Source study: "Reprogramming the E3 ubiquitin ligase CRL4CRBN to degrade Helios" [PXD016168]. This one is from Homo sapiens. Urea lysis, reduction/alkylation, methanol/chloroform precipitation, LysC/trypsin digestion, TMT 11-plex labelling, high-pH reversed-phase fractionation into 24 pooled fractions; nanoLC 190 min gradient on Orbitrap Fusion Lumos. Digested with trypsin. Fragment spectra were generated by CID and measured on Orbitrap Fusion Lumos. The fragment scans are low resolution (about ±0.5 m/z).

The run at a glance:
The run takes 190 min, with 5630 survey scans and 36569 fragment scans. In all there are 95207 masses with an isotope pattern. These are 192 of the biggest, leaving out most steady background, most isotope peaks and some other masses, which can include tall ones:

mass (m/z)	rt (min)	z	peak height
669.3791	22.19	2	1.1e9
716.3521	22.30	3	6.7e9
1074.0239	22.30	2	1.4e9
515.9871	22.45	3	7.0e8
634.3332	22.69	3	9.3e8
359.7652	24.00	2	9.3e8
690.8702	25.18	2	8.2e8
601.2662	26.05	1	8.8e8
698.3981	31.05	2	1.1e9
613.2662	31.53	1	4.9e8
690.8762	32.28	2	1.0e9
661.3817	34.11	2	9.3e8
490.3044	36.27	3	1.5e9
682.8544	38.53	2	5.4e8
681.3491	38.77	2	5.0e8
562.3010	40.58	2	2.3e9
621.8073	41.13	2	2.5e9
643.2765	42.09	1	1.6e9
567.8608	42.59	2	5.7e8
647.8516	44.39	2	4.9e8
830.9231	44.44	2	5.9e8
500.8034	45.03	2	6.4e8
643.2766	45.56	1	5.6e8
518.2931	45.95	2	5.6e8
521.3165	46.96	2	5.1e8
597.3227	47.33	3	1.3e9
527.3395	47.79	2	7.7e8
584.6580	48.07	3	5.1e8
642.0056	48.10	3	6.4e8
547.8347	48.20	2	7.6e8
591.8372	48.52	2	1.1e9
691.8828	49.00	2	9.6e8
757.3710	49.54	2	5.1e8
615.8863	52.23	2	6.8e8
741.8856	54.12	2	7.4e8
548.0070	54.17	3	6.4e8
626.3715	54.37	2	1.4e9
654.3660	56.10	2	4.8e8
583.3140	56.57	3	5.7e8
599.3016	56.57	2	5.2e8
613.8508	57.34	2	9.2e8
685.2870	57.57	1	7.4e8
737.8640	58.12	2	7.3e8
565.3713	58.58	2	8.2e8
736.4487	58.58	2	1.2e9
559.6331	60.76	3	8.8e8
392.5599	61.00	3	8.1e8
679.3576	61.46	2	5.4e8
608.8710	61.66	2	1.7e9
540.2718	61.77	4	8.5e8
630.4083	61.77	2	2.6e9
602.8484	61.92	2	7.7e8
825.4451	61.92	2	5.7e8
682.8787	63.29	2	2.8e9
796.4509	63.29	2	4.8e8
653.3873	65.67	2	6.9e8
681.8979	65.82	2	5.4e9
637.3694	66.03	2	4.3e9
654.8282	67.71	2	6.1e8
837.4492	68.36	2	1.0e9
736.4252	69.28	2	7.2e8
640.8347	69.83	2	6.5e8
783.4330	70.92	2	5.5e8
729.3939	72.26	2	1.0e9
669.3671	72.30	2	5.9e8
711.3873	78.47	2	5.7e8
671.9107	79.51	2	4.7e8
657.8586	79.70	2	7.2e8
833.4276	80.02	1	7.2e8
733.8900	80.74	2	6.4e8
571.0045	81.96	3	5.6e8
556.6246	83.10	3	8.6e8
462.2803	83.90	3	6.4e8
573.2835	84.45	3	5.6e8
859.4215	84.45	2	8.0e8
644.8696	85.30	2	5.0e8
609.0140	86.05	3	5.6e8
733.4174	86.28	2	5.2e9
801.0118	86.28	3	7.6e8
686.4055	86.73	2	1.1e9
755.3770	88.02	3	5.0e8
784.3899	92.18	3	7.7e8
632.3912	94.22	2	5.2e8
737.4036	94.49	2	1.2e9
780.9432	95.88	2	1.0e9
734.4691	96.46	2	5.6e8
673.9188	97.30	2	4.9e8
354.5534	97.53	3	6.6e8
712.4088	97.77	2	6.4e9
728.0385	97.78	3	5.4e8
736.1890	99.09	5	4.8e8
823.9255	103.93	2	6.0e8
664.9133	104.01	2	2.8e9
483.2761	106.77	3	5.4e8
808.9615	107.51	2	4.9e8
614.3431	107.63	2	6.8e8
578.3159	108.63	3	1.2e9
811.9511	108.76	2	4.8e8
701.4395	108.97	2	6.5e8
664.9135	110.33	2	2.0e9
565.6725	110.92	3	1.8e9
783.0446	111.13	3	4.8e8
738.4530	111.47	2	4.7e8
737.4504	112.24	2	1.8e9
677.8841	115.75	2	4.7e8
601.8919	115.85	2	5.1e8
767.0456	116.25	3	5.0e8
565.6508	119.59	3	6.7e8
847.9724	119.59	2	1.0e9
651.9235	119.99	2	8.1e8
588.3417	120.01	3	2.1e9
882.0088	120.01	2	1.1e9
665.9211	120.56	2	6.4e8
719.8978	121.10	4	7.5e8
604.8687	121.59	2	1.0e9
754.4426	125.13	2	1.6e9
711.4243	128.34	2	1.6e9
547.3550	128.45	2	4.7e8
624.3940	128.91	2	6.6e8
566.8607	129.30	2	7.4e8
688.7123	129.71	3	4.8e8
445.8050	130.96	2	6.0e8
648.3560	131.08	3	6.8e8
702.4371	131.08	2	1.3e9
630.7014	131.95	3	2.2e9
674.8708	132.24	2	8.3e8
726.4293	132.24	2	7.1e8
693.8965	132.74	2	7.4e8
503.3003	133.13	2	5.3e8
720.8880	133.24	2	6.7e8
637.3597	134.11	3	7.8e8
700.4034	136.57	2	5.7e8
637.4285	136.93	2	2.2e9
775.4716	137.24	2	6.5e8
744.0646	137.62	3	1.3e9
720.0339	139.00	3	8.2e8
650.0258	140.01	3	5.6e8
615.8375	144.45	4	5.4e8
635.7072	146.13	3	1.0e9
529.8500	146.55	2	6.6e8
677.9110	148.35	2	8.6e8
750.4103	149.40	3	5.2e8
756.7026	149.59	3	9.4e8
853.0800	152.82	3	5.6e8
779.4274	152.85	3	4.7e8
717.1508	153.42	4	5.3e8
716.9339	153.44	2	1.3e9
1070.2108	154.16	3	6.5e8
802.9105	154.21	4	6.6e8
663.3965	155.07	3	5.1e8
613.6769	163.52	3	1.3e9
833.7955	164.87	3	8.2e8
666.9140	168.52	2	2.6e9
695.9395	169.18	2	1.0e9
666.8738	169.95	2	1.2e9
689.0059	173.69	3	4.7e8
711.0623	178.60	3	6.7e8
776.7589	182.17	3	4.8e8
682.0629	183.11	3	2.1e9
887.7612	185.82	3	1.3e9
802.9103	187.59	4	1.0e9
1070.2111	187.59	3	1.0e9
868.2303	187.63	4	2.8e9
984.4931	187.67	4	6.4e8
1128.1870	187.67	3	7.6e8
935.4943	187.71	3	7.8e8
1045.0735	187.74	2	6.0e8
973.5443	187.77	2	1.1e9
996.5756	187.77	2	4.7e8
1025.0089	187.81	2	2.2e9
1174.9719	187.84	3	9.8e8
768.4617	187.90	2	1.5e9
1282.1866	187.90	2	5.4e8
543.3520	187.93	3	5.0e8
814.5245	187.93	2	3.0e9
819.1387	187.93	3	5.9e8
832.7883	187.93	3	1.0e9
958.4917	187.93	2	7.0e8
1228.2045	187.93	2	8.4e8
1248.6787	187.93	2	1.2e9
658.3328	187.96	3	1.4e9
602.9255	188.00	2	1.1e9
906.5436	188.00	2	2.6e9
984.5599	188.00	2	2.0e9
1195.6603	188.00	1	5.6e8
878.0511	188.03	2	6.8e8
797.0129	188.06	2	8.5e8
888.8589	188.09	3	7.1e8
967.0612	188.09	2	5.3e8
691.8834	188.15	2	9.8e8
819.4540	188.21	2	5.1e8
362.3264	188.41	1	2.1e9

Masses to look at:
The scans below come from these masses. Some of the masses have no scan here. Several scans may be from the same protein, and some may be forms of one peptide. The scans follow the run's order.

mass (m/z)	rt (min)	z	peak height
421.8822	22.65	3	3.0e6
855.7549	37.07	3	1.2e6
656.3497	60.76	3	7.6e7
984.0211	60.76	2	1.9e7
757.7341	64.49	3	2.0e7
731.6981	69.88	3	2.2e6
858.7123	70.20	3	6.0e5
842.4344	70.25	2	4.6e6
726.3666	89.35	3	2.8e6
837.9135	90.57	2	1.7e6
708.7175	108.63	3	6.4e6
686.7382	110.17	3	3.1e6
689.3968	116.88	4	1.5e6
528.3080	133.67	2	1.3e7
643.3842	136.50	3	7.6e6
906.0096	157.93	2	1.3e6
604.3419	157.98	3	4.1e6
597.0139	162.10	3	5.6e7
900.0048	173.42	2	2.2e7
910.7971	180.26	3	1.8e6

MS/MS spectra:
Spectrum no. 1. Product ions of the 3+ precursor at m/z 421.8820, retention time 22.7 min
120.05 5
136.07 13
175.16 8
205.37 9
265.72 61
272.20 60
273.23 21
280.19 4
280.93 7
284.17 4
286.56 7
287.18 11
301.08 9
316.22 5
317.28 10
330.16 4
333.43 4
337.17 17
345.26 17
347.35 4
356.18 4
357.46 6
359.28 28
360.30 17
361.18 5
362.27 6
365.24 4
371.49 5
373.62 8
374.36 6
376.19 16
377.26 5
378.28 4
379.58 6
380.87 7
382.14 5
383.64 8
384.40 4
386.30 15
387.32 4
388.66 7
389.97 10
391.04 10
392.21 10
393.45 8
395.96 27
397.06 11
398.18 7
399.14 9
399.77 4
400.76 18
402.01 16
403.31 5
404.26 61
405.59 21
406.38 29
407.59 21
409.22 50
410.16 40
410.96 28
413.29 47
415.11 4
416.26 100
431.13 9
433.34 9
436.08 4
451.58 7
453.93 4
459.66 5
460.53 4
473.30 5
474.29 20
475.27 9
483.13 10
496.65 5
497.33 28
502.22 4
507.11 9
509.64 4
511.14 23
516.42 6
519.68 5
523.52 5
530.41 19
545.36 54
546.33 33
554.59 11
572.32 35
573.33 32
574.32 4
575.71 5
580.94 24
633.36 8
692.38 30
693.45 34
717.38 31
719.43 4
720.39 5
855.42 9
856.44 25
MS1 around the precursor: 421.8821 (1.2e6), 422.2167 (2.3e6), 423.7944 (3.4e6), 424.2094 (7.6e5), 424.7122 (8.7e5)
Best candidate: [TMT6plex]-DEAFYHPR
Confidence: 99%
What each peak is: 175.16 = y1, 272.20 = y2, 409.22 = y3, 205.37 = y3^2, 572.32 = y4, 719.43 = y5, 395.96 = y6^2, 345.26 = b1, 474.29 = b2, 692.38 = b4, 855.42 = b5, 317.28 = a1, 545.36 = b7^2 or b3, 416.26 = prec-18^3, 120.05 = F immonium, 136.07 = Y immonium

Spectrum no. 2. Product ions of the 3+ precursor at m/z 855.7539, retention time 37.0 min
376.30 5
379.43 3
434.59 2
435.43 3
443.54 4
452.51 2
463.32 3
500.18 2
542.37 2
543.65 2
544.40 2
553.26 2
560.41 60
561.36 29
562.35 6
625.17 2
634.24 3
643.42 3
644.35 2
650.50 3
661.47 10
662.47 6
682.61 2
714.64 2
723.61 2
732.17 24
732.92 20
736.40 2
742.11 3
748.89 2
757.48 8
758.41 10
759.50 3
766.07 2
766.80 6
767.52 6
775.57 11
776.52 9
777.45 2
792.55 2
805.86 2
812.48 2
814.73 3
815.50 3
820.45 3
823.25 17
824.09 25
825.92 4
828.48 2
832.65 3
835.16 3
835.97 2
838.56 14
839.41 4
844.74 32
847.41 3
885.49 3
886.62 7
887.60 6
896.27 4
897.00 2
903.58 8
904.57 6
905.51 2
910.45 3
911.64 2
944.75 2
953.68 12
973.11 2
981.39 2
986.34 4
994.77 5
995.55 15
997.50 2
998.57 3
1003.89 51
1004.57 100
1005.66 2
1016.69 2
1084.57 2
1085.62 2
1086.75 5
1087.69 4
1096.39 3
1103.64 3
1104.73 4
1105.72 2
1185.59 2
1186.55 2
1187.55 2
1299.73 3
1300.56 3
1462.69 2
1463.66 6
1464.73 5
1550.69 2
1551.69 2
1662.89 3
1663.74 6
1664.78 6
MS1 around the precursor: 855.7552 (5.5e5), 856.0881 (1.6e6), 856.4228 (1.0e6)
Best candidate: [TMT6plex]-ASC[Carbamidomethyl]TSSSSSTNYSIQNTPSK[TMT6plex]
Confidence: 99%
What each peak is: 376.30 = y1, 463.32 = y2, 560.41 = y3, 661.47 = y4, 903.58 = y6, 1016.69 = y7, 1103.64 = y8, 736.40 = b5, 910.45 = b7, 997.50 = b8, 1084.57 = b9, 1185.59 = b10, 1299.73 = b11, 650.50 = b11^2, 1462.69 = b12, 732.17 = b12^2, 1662.89 = b14, 1003.89 = b17^2, 643.42 = y4-18, 757.48 = y5-18, 758.41 = y5-17, 1085.62 = y8-18, 775.57 = y5 or b13^2, 823.25 = b14-18^2 or b6, 561.36 = y3 13C, 662.47 = y4 13C, 759.50 = y5-17 13C, 911.64 = b7 13C, 1186.55 = b10 13C

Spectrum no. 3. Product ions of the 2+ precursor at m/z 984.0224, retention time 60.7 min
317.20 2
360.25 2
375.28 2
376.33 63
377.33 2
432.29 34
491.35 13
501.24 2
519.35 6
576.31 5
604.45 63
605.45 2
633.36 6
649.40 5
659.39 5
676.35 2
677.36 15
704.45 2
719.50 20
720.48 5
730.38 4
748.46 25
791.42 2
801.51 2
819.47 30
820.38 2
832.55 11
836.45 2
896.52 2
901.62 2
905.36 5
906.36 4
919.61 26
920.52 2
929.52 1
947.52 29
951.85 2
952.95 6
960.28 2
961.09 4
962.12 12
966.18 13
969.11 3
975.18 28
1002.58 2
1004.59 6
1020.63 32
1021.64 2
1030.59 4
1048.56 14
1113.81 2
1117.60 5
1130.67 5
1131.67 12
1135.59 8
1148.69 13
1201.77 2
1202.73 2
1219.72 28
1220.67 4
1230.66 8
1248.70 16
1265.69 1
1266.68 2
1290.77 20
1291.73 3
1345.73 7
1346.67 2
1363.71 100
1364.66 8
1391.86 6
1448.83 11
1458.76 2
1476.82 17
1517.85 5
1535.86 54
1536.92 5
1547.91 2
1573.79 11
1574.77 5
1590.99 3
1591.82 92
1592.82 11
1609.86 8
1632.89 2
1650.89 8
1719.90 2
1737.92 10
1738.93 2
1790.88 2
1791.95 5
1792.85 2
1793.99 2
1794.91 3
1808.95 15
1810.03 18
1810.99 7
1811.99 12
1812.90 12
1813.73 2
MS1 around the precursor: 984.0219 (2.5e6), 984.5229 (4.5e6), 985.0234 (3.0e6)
Best candidate: [TMT6plex]-SDSGTAAQTSLDIDK[TMT6plex]
Confidence: 99%
What each peak is: 376.33 = y1, 604.45 = y3, 719.50 = y4, 832.55 = y5, 919.61 = y6, 1020.63 = y7, 1148.69 = y8, 1219.72 = y9, 1290.77 = y10, 1391.86 = y11, 1448.83 = y12, 1535.86 = y13, 1650.89 = y14, 317.20 = b1, 432.29 = b2, 519.35 = b3, 576.31 = b4, 677.36 = b5, 748.46 = b6, 819.47 = b7, 947.52 = b8, 1048.56 = b9, 1135.59 = b10, 1248.70 = b11, 1363.71 = b12, 1476.82 = b13, 1591.82 = b14, 1002.58 = y7-18, 1130.67 = y8-18, 1131.67 = y8-17, 1201.77 = y9-18, 1517.85 = y13-18, 1632.89 = y14-18, 659.39 = b5-18, 730.38 = b6-18, 929.52 = b8-18, 1030.59 = b9-18, 1117.60 = b10-18, 1230.66 = b11-18, 1345.73 = b12-18, 1458.76 = b13-18, 1573.79 = b14-18, 649.40 = a5, 791.42 = a7, 491.35 = y2 or a3, 975.18 = prec-18^2, 377.33 = y1 13C, 605.45 = y3 13C, 820.38 = b7 13C, 920.52 = y6 13C, 1021.64 = y7 13C, 1291.73 = y10 13C, 1364.66 = b12 13C, 1536.92 = y13 13C, 1592.82 = b14 13C

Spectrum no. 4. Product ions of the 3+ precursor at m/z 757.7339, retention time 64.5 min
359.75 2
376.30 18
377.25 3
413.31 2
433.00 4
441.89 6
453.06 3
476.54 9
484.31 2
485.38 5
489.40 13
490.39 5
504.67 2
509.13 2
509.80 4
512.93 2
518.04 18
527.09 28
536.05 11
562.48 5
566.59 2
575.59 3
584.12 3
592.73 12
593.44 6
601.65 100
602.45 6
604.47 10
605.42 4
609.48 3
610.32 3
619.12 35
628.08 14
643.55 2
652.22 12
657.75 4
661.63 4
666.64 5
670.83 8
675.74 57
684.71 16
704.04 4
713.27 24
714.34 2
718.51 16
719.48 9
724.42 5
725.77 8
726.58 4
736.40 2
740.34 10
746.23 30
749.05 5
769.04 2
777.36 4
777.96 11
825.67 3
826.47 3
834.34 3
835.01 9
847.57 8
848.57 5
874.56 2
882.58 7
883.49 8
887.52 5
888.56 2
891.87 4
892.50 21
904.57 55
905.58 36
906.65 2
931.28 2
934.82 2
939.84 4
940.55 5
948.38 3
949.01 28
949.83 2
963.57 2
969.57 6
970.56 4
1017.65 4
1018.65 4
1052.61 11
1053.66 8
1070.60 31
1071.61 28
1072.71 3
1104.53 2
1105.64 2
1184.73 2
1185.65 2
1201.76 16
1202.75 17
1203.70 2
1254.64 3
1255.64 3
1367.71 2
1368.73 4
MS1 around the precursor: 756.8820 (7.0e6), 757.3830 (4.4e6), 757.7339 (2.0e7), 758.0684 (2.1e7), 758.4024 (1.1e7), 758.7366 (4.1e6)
Best candidate: [TMT6plex]-HIEDTGSTPSIGENDLK[TMT6plex]
Confidence: 99%
What each peak is: 376.30 = y1, 489.40 = y2, 604.47 = y3, 718.51 = y4, 847.57 = y5, 904.57 = y6, 1017.65 = y7, 1201.76 = y9, 601.65 = y9^2, 652.22 = y10^2, 609.48 = b3, 724.42 = b4, 413.31 = b5^2, 882.58 = b6, 969.57 = b7, 1070.60 = b8, 536.05 = b8^2, 1254.64 = b10, 628.08 = b10^2, 1367.71 = b11, 684.71 = b11^2, 713.27 = b12^2, 1184.73 = y9-17, 1052.61 = b8-18, 527.09 = b8-18^2, 619.12 = b10-18^2, 675.74 = b11-18^2, 377.25 = y1 13C, 490.39 = y2 13C, 605.42 = y3 13C, 719.48 = y4 13C, 848.57 = y5 13C, 905.58 = y6 13C, 970.56 = b7 13C, 1018.65 = y7 13C, 1053.66 = b8-18 13C, 1185.65 = y9-17 13C

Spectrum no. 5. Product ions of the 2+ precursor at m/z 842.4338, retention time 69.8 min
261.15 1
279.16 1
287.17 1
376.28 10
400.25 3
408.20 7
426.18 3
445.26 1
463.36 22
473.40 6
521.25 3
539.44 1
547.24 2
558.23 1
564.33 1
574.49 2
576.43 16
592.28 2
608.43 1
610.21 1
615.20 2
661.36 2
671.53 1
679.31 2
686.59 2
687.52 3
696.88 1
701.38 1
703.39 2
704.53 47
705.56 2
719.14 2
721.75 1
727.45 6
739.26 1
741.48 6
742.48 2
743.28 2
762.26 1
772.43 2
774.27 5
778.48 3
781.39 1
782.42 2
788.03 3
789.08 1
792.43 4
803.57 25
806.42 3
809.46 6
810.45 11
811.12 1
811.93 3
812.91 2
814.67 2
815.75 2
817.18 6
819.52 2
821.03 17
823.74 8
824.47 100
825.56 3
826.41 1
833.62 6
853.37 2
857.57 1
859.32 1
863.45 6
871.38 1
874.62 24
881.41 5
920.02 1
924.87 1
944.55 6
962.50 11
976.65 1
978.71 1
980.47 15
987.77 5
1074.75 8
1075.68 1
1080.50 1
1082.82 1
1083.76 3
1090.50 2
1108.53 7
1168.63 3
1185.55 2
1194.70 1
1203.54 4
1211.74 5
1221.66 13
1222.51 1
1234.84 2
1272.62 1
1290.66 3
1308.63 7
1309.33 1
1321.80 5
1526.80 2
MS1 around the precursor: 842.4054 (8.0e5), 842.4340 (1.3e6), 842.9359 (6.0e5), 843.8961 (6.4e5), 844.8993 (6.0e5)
Best candidate: TTC[Carbamidomethyl]SC[Carbamidomethyl]SLAVQLSK[TMT6plex]
Confidence: 99%
What each peak is: 376.28 = y1, 463.36 = y2, 576.43 = y3, 704.53 = y4, 803.57 = y5, 874.62 = y6, 987.77 = y7, 1074.75 = y8, 1321.80 = y10, 741.48 = y11^2, 810.45 = b7, 881.41 = b8, 980.47 = b9, 1108.53 = b10, 1221.66 = b11, 1308.63 = b12, 687.52 = y4-17, 592.28 = b5-18, 863.45 = b8-18, 962.50 = b9-18, 1090.50 = b10-18, 1203.54 = b11-18, 1290.66 = b12-18, 833.62 = prec-18^2, 705.56 = y4 13C, 1075.68 = y8 13C, 1222.51 = b11 13C

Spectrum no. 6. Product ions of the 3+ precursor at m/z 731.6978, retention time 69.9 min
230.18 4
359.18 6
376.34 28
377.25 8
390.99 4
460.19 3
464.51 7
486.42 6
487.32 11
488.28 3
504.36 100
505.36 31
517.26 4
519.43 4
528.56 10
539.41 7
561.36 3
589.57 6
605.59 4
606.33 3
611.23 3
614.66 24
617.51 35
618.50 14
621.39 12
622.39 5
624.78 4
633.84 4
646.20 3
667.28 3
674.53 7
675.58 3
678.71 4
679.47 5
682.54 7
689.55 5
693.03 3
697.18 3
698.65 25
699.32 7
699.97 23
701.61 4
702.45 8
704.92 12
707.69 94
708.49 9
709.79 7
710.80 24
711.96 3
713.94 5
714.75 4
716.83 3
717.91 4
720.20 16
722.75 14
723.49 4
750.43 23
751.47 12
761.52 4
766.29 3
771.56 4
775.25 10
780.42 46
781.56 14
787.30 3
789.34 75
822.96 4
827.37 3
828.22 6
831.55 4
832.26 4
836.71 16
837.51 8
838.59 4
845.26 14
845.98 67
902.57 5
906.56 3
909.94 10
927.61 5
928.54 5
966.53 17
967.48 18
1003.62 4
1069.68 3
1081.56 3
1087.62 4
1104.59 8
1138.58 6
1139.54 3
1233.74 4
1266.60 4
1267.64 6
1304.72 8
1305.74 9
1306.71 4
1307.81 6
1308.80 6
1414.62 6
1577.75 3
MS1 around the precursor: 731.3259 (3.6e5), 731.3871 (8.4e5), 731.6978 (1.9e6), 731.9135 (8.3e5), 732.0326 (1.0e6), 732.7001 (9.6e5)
Best candidate: [TMT6plex]-EYVESEN[Deamidated]GQM[Oxidation]YIQK[TMT6plex]
Confidence: 98%
What each peak is: 376.34 = y1, 504.36 = y2, 617.51 = y3, 780.42 = y4, 927.61 = y5, 528.56 = y6^2, 614.66 = y8^2, 722.75 = y10^2, 359.18 = b1, 621.39 = b3, 750.43 = b4, 966.53 = b6, 1081.56 = b7, 1138.58 = b8, 1266.60 = b9, 633.84 = b9^2, 707.69 = b10^2, 845.26 = b12^2, 487.32 = y2-17, 836.71 = y12^2 or b12-18^2, 377.25 = y1 13C, 488.28 = y2-17 13C, 505.36 = y2 13C, 618.50 = y3 13C, 622.39 = b3 13C, 751.47 = b4 13C, 781.56 = y4 13C, 1139.54 = b8 13C

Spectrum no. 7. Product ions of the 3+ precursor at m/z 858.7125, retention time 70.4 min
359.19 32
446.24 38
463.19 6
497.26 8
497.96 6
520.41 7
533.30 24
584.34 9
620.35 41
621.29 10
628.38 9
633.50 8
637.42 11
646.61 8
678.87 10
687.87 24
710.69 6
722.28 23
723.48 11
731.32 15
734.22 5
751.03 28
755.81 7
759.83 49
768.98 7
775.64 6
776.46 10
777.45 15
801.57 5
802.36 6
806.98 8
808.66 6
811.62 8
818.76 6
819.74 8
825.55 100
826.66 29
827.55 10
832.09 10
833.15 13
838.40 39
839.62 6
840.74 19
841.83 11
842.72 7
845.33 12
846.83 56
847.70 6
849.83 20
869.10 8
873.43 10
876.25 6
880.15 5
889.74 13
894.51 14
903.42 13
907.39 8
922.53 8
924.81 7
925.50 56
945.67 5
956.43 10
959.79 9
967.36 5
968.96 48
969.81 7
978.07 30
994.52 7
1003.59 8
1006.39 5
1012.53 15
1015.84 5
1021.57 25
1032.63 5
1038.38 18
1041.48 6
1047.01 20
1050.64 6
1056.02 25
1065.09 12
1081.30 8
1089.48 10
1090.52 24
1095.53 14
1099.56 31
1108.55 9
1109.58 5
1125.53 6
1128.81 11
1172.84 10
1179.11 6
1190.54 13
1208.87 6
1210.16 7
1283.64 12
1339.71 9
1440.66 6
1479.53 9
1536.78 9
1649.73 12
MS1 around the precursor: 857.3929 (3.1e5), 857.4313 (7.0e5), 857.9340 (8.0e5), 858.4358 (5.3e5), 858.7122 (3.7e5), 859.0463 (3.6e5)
Best candidate: [TMT6plex]-SQS[Phospho]FNTDTTTSGISSMSSSPSR
Confidence: 50%
Runners-up: [TMT6plex]-S[Phospho]QSFNTDTTTSGISSMSSSPSR (prob. 45%)
Same sequence; the site is what is uncertain.
What each peak is under the best match: 359.19 = y3, 446.24 = y4, 533.30 = y5, 620.35 = y6, 838.40 = y8, 925.50 = y9, 463.19 = y9^2, 1038.38 = y10, 1095.53 = y11, 1283.64 = y13, 873.43 = b5, 1089.48 = b7, 1190.54 = b8, 1479.53 = b11, 1536.78 = b12, 768.98 = b12^2, 1649.73 = b13, 825.55 = b13^2, 869.10 = b14^2, 978.07 = b16^2, 1065.09 = b18^2, 907.39 = y9-18, 633.50 = y13-18^2, 956.43 = b6-18, 759.83 = b12-18^2, 776.46 = b13-98^2, 903.42 = b15-18^2, 968.96 = b16-18^2, 1012.53 = b17-18^2, 1056.02 = b18-18^2, 1099.56 = b19-18^2, 584.34 = a3, 731.32 = a4 or b11-18^2, 1021.57 = b17^2 or y10-17, 621.29 = y6 13C

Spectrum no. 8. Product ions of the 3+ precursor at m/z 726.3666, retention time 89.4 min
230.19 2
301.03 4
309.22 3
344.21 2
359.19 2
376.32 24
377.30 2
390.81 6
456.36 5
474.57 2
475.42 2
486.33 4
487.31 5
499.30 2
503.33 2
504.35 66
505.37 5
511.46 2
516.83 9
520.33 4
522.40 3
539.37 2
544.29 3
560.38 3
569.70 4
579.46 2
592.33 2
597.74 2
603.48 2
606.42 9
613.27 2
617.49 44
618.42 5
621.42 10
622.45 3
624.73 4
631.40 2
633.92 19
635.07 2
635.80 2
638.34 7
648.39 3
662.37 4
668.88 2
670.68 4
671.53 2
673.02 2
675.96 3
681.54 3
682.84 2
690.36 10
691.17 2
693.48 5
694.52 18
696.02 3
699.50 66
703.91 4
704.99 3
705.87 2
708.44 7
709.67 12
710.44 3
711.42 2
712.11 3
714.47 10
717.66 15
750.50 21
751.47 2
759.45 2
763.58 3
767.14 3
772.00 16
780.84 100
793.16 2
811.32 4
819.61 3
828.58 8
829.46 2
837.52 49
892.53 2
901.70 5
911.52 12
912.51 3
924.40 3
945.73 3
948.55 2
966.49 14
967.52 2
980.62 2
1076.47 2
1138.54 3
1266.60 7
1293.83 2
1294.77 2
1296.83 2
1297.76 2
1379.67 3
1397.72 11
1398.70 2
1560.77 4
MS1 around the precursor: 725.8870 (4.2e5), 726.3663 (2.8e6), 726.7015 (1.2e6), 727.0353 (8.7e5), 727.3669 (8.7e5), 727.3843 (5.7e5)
Relative to scan 6, the neutral mass is about 15.99 Da lighter. Shared peaks include scan 6's b4, b6, b8, b9, b9^2, y1, y2 and y3. Shifted by that mass, divided by the ion's charge: that scan's b10^2 to 699.50, y5 to 911.52, y6^2 to 520.33, y8^2 to 606.42, y10^2 to 714.47.
Best candidate: [TMT6plex]-EYVESEN[Deamidated]GQMYIQK[TMT6plex]
Confidence: 95%
What each peak is: 376.32 = y1, 504.35 = y2, 617.49 = y3, 390.81 = y4^2, 911.52 = y5, 456.36 = y5^2, 520.33 = y6^2, 606.42 = y8^2, 714.47 = y10^2, 359.19 = b1, 522.40 = b2, 621.42 = b3, 750.50 = b4, 966.49 = b6, 1138.54 = b8, 1266.60 = b9, 633.92 = b9^2, 1397.72 = b10, 699.50 = b10^2, 1560.77 = b11, 780.84 = b11^2, 603.48 = b3-18, 948.55 = b6-18, 1379.67 = b10-18, 690.36 = b10-18^2, 772.00 = b11-18^2, 837.52 = b5 or b12^2, 377.30 = y1 13C, 505.37 = y2 13C, 618.42 = y3 13C, 622.45 = b3 13C, 751.47 = b4 13C, 912.51 = y5 13C, 967.52 = b6 13C, 1398.70 = b10 13C

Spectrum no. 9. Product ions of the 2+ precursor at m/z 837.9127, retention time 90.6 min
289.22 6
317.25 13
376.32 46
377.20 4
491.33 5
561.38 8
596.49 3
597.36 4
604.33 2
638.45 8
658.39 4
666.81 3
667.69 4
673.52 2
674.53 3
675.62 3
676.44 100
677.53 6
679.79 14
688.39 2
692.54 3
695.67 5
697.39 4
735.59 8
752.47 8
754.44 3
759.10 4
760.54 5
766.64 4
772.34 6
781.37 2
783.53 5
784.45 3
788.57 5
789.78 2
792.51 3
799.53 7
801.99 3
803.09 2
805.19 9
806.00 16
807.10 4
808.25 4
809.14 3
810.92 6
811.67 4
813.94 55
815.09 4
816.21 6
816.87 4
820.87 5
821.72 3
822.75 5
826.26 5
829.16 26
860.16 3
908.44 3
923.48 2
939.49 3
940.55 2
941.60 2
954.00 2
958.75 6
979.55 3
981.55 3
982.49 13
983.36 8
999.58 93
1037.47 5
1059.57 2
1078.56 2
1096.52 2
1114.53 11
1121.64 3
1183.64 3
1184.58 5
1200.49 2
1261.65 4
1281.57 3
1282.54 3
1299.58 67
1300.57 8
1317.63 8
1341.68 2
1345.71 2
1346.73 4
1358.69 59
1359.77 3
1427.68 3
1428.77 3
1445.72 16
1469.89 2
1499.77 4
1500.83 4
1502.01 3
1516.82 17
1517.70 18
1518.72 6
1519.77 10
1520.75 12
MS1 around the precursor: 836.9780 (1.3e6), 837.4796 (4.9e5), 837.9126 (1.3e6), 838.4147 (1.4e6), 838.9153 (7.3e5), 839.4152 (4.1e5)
Best candidate: [TMT6plex]-SPFDC[Carbamidomethyl]SNFDK[TMT6plex]
Confidence: 99%
What each peak is: 376.32 = y1, 491.33 = y2, 638.45 = y3, 752.47 = y4, 999.58 = y6, 1114.53 = y7, 1261.65 = y8, 1358.69 = y9, 679.79 = y9^2, 317.25 = b1, 561.38 = b3, 676.44 = b4, 923.48 = b6, 1037.47 = b7, 1184.58 = b8, 1299.58 = b9, 981.55 = y6-18, 982.49 = y6-17, 1096.52 = y7-18, 1341.68 = y9-17, 658.39 = b4-18, 1281.57 = b9-18, 1282.54 = b9-17, 289.22 = a1, 829.16 = prec-18^2, 377.20 = y1 13C, 677.53 = b4 13C, 983.36 = y6-17 13C, 1300.57 = b9 13C, 1359.77 = y9 13C

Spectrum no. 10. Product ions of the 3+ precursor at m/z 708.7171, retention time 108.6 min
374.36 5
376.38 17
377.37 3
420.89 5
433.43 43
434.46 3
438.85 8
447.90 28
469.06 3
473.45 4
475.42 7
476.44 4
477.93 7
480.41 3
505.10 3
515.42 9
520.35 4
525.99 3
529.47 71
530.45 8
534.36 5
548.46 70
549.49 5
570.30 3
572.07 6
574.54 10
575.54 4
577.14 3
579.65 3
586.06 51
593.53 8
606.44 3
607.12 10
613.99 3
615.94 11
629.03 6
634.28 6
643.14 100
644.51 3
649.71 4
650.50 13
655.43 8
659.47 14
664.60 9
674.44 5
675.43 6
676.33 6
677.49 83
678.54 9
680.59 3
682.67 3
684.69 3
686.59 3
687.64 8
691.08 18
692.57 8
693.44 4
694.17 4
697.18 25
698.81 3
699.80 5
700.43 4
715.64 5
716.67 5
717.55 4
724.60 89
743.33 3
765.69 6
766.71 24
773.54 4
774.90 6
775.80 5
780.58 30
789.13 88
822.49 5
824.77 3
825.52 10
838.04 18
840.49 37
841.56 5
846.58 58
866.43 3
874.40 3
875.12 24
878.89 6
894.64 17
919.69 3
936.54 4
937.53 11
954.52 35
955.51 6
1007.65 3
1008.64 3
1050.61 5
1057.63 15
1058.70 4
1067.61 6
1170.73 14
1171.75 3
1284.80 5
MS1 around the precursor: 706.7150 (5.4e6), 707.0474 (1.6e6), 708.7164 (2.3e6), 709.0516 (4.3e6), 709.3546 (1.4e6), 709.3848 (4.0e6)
Best candidate: [TMT6plex]-HLIATEYLNYEDGK[TMT6plex]
Confidence: 99%
What each peak is: 376.38 = y1, 433.43 = y2, 548.46 = y3, 677.49 = y4, 840.49 = y5, 954.52 = y6, 1067.61 = y7, 534.36 = y7^2, 615.94 = y8^2, 766.71 = y11^2, 480.41 = b2, 593.53 = b3, 664.60 = b4, 894.64 = b6, 447.90 = b6^2, 1057.63 = b7, 529.47 = b7^2, 1170.73 = b8, 586.06 = b8^2, 1284.80 = b9, 643.14 = b9^2, 724.60 = b10^2, 789.13 = b11^2, 846.58 = b12^2, 875.12 = b13^2, 659.47 = y4-18, 822.49 = y5-18, 936.54 = y6-18, 937.53 = y6-17, 607.12 = y8-18^2, 377.37 = y1 13C, 434.46 = y2 13C, 549.49 = y3 13C, 678.54 = y4 13C, 841.56 = y5 13C, 955.51 = y6 13C, 1058.70 = b7 13C, 1171.75 = b8 13C

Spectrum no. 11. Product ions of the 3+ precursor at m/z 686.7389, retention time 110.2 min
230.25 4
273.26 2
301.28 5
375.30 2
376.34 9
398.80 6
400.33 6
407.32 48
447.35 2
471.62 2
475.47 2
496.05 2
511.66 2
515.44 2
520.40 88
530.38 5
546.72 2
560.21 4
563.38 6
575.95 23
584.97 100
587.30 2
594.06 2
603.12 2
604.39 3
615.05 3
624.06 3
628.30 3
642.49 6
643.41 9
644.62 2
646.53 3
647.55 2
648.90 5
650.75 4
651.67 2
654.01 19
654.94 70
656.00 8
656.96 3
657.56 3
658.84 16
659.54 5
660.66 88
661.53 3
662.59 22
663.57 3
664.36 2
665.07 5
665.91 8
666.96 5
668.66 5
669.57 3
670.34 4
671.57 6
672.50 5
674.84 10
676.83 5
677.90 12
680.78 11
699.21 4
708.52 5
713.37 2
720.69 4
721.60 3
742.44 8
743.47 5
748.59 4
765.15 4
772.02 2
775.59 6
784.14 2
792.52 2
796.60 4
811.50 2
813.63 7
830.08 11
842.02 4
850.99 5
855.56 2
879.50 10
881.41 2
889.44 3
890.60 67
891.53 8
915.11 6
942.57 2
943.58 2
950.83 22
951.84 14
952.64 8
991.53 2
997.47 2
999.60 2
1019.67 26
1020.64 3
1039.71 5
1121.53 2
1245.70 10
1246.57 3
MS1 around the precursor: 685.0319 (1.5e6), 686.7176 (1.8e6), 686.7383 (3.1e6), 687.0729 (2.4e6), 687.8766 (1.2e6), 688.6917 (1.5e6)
Best candidate: [TMT6plex]-AVYVLDEPEPAIRK[TMT6plex]
Confidence: 99%
What each peak is: 376.34 = y1, 813.63 = y5, 407.32 = y5^2, 942.57 = y6, 1039.71 = y7, 520.40 = y7^2, 584.97 = y8^2, 642.49 = y9^2, 748.59 = y11^2, 830.08 = y12^2, 879.50 = y13^2, 301.28 = b1, 400.33 = b2, 563.38 = b3, 662.59 = b4, 775.59 = b5, 890.60 = b6, 1019.67 = b7, 1245.70 = b9, 842.02 = b13^2, 515.44 = y2-17, 796.60 = y5-17, 575.95 = y8-18^2, 273.26 = a1, 680.78 = prec-18^3, 663.57 = b4 13C, 891.53 = b6 13C, 1020.64 = b7 13C, 1246.57 = b9 13C

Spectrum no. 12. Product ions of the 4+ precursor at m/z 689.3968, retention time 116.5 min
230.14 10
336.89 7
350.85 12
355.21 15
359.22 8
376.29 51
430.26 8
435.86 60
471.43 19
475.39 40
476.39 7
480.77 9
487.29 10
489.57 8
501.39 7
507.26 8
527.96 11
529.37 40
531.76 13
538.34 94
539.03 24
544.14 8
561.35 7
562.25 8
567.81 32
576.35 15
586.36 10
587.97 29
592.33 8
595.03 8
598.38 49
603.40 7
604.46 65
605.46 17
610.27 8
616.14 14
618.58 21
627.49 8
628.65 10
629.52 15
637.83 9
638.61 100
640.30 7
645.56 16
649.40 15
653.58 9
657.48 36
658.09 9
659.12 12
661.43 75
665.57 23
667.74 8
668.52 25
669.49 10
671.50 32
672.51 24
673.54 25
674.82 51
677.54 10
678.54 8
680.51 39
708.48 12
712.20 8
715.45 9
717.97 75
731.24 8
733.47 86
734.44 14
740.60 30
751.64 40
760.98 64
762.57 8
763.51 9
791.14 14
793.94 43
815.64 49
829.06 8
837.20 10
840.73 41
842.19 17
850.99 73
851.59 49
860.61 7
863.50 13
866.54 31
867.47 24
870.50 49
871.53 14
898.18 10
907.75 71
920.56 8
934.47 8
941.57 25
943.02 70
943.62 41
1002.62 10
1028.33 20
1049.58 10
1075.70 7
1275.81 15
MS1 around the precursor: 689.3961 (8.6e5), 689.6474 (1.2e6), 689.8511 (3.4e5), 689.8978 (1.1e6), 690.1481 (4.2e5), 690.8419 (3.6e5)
Best candidate: no peptide assigned

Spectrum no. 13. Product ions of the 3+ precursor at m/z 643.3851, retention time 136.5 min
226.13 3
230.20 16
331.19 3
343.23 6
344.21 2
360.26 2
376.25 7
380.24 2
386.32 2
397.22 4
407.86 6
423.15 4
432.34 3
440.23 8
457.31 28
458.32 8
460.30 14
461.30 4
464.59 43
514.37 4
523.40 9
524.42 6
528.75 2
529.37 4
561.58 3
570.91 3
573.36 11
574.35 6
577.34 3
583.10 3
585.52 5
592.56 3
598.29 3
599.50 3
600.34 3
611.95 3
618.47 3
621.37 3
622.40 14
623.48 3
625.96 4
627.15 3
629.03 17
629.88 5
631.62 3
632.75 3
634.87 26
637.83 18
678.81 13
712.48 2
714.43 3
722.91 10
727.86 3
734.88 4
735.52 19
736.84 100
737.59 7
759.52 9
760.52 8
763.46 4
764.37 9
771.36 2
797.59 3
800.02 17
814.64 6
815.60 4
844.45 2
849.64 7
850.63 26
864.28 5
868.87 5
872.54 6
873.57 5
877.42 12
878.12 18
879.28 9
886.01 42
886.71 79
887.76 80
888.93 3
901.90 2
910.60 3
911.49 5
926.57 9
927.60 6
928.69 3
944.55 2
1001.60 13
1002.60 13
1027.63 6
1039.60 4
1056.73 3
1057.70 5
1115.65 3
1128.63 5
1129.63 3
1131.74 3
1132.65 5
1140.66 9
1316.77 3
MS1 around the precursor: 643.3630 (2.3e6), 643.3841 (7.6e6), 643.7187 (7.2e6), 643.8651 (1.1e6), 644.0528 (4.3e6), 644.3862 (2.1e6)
Best candidate: [TMT6plex]-TEIWLELK[TMT6plex]PQGR
Confidence: 99%
What each peak is: 360.26 = y3, 457.31 = y4, 814.64 = y5, 464.59 = y6^2, 1056.73 = y7, 585.52 = y8^2, 678.81 = y9^2, 331.19 = b1, 460.30 = b2, 573.36 = b3, 759.52 = b4, 872.54 = b5, 1001.60 = b6, 736.84 = b8^2, 877.42 = b11^2, 343.23 = y3-17, 440.23 = y4-17, 432.34 = a2, 458.32 = y4 13C, 461.30 = b2 13C

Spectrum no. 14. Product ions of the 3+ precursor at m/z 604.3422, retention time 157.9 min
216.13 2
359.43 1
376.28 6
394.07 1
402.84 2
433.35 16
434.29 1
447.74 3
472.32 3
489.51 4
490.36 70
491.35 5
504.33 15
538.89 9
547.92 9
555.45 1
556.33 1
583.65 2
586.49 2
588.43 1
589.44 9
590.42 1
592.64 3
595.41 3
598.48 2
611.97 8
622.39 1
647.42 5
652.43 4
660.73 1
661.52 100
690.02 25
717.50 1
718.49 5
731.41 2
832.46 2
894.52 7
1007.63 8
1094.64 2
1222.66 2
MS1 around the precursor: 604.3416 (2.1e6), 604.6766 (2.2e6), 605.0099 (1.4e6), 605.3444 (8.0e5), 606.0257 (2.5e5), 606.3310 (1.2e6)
Best candidate: [TMT6plex]-WTVDYLSQVGGK[TMT6plex]
Confidence: 99%
What each peak is: 376.28 = y1, 433.35 = y2, 490.36 = y3, 589.44 = y4, 717.50 = y5, 731.41 = b4, 894.52 = b5, 447.74 = b5^2, 1007.63 = b6, 504.33 = b6^2, 1094.64 = b7, 547.92 = b7^2, 1222.66 = b8, 611.97 = b8^2, 661.52 = b9^2, 690.02 = b10^2, 718.49 = b11^2, 472.32 = y3-18, 538.89 = b7-18^2, 652.43 = b9-18^2, 434.29 = y2 13C, 491.35 = y3 13C, 590.42 = y4 13C

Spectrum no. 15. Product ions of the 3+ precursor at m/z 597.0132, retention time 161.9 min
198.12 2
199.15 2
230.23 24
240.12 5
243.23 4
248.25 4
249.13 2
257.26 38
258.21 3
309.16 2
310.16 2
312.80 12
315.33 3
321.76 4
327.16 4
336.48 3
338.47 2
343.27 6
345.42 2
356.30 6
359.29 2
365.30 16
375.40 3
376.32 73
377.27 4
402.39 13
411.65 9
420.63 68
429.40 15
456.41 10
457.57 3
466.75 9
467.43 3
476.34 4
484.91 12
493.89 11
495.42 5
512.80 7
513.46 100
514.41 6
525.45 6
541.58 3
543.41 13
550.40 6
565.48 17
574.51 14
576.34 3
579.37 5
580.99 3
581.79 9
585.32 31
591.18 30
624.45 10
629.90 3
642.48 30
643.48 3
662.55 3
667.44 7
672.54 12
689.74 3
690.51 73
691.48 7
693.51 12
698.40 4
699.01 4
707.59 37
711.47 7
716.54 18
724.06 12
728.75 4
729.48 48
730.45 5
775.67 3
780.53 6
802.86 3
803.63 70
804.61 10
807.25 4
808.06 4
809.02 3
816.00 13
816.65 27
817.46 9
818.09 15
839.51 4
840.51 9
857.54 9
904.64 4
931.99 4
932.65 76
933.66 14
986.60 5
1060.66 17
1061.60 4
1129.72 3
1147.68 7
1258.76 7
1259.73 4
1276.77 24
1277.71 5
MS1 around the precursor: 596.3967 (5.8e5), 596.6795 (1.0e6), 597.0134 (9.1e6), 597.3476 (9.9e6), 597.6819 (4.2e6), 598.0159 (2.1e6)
Best candidate: [TMT6plex]-LLSFLEQSEHK[TMT6plex]
Confidence: 99%
What each peak is: 376.32 = y1, 513.46 = y2, 257.26 = y2^2, 642.48 = y3, 729.48 = y4, 365.30 = y4^2, 857.54 = y5, 429.40 = y5^2, 986.60 = y6, 493.89 = y6^2, 550.40 = y7^2, 667.44 = y9^2, 724.06 = y10^2, 343.27 = b1, 456.41 = b2, 543.41 = b3, 690.51 = b4, 803.63 = b5, 402.39 = b5^2, 932.65 = b6, 466.75 = b6^2, 1060.66 = b7, 1147.68 = b8, 574.51 = b8^2, 1276.77 = b9, 707.59 = b10^2, 359.29 = y1-17, 495.42 = y2-18, 711.47 = y4-18, 839.51 = y5-18, 840.51 = y5-17, 484.91 = y6-18^2, 525.45 = b3-18, 672.54 = b4-18, 1129.72 = b8-18, 565.48 = b8-18^2, 1258.76 = b9-18, 315.33 = a1, 591.18 = prec-18^3, 377.27 = y1 13C, 457.57 = b2 13C, 514.41 = y2 13C, 643.48 = y3 13C, 691.48 = b4 13C, 730.45 = y4 13C, 804.61 = b5 13C, 933.66 = b6 13C, 1061.60 = b7 13C, 1277.71 = b9 13C

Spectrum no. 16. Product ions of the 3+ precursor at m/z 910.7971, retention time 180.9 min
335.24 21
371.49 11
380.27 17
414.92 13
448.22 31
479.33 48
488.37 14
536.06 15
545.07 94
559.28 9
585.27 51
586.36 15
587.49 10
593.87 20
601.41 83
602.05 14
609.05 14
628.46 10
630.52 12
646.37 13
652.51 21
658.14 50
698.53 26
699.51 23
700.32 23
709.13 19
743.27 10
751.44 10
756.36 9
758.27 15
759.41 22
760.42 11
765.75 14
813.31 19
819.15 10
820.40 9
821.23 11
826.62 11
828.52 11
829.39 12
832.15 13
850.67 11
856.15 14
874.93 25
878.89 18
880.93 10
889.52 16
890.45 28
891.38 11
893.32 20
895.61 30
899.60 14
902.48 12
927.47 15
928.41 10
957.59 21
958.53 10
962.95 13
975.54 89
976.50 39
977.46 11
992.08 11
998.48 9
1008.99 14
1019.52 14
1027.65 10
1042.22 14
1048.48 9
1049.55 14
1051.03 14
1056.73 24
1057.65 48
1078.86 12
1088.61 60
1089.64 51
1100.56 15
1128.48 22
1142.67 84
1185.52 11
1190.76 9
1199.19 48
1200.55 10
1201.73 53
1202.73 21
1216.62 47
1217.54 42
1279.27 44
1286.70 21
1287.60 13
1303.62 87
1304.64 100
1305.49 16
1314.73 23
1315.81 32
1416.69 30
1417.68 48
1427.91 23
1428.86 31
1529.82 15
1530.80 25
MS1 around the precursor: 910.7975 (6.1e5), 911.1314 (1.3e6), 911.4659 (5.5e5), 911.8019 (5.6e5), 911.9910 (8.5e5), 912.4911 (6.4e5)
Best candidate: [TMT6plex]-QNSSLSEIILISC[Carbamidomethyl]ENDLHLC[Carbamidomethyl]R
Confidence: 99%
What each peak is: 335.24 = y2, 448.22 = y3, 585.27 = y4, 698.53 = y5, 927.47 = y7, 1216.62 = y9, 609.05 = y9^2, 1303.62 = y10, 652.51 = y10^2, 1416.69 = y11, 709.13 = y11^2, 1529.82 = y12, 765.75 = y12^2, 559.28 = b3, 646.37 = b4, 759.41 = b5, 975.54 = b7, 1088.61 = b8, 1201.73 = b9, 1314.73 = b10, 1427.91 = b11, 758.27 = b12^2, 902.48 = b14^2, 828.52 = b6-18, 658.14 = b10^2 or y16^3, 586.36 = y4 13C, 760.42 = b5 13C, 928.41 = y7 13C, 976.50 = b7 13C, 1089.64 = b8 13C, 1202.73 = b9 13C, 1217.54 = y9 13C

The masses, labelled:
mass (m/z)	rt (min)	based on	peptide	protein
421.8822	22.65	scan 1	[TMT6plex]-DEAFYHPR	PAXIP1
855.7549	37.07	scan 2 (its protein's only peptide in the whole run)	[TMT6plex]-ASC[Carbamidomethyl]TSSSSSTNYSIQNTPSK[TMT6plex]	GARRE1 (rests on one peptide)
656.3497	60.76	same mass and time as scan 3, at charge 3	[TMT6plex]-SDSGTAAQTSLDIDK[TMT6plex]	UIMC1
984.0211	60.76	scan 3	[TMT6plex]-SDSGTAAQTSLDIDK[TMT6plex]	UIMC1
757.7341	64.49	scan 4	[TMT6plex]-HIEDTGSTPSIGENDLK[TMT6plex]	RICTOR
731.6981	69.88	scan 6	[TMT6plex]-EYVESEN[Deamidated]GQM[Oxidation]YIQK[TMT6plex]	PRKCQ
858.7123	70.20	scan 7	[TMT6plex]-SQS[Phospho]FNTDTTTSGISSMSSSPSR (site uncertain)	RICTOR
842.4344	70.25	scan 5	TTC[Carbamidomethyl]SC[Carbamidomethyl]SLAVQLSK[TMT6plex]	GET3
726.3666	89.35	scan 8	[TMT6plex]-EYVESEN[Deamidated]GQMYIQK[TMT6plex]	PRKCQ
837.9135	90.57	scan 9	[TMT6plex]-SPFDC[Carbamidomethyl]SNFDK[TMT6plex]	PRKCQ
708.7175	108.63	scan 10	[TMT6plex]-HLIATEYLNYEDGK[TMT6plex]	MARS1
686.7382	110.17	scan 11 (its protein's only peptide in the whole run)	[TMT6plex]-AVYVLDEPEPAIRK[TMT6plex]	BAHD1 (rests on one peptide)
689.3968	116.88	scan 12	not assigned	-
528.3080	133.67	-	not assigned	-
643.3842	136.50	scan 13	[TMT6plex]-TEIWLELK[TMT6plex]PQGR	PRKCQ
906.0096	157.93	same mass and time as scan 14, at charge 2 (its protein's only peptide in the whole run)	[TMT6plex]-WTVDYLSQVGGK[TMT6plex]	TYW5 (rests on one peptide)
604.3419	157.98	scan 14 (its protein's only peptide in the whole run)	[TMT6plex]-WTVDYLSQVGGK[TMT6plex]	TYW5 (rests on one peptide)
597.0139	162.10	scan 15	[TMT6plex]-LLSFLEQSEHK[TMT6plex]	UIMC1
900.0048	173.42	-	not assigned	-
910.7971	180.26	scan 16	[TMT6plex]-QNSSLSEIILISC[Carbamidomethyl]ENDLHLC[Carbamidomethyl]R	PAXIP1

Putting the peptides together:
- Scans 1 and 16: 2 peptides of PAX-interacting protein 1 (PAXIP1, Q6ZW49). These scans cover residues 177-184 and 1017-1037 of its 1069 residues.
- Scans 3 and 15: 2 peptides of BRCA1-A complex subunit RAP80 (UIMC1, Q96RL1). These scans cover residues 545-559 and 625-635 of its 719 residues.
- Scans 4 and 7: 2 peptides of Rapamycin-insensitive companion of mTOR (RICTOR, Q6R327). These scans cover residues 1168-1184 and 1217-1238 of its 1708 residues.
- Scans 6, 8, 9 and 13: 3 peptides of Protein kinase C theta type (PRKCQ, Q04759). These scans cover residues 35-48, 103-114 and 657-666 of its 706 residues.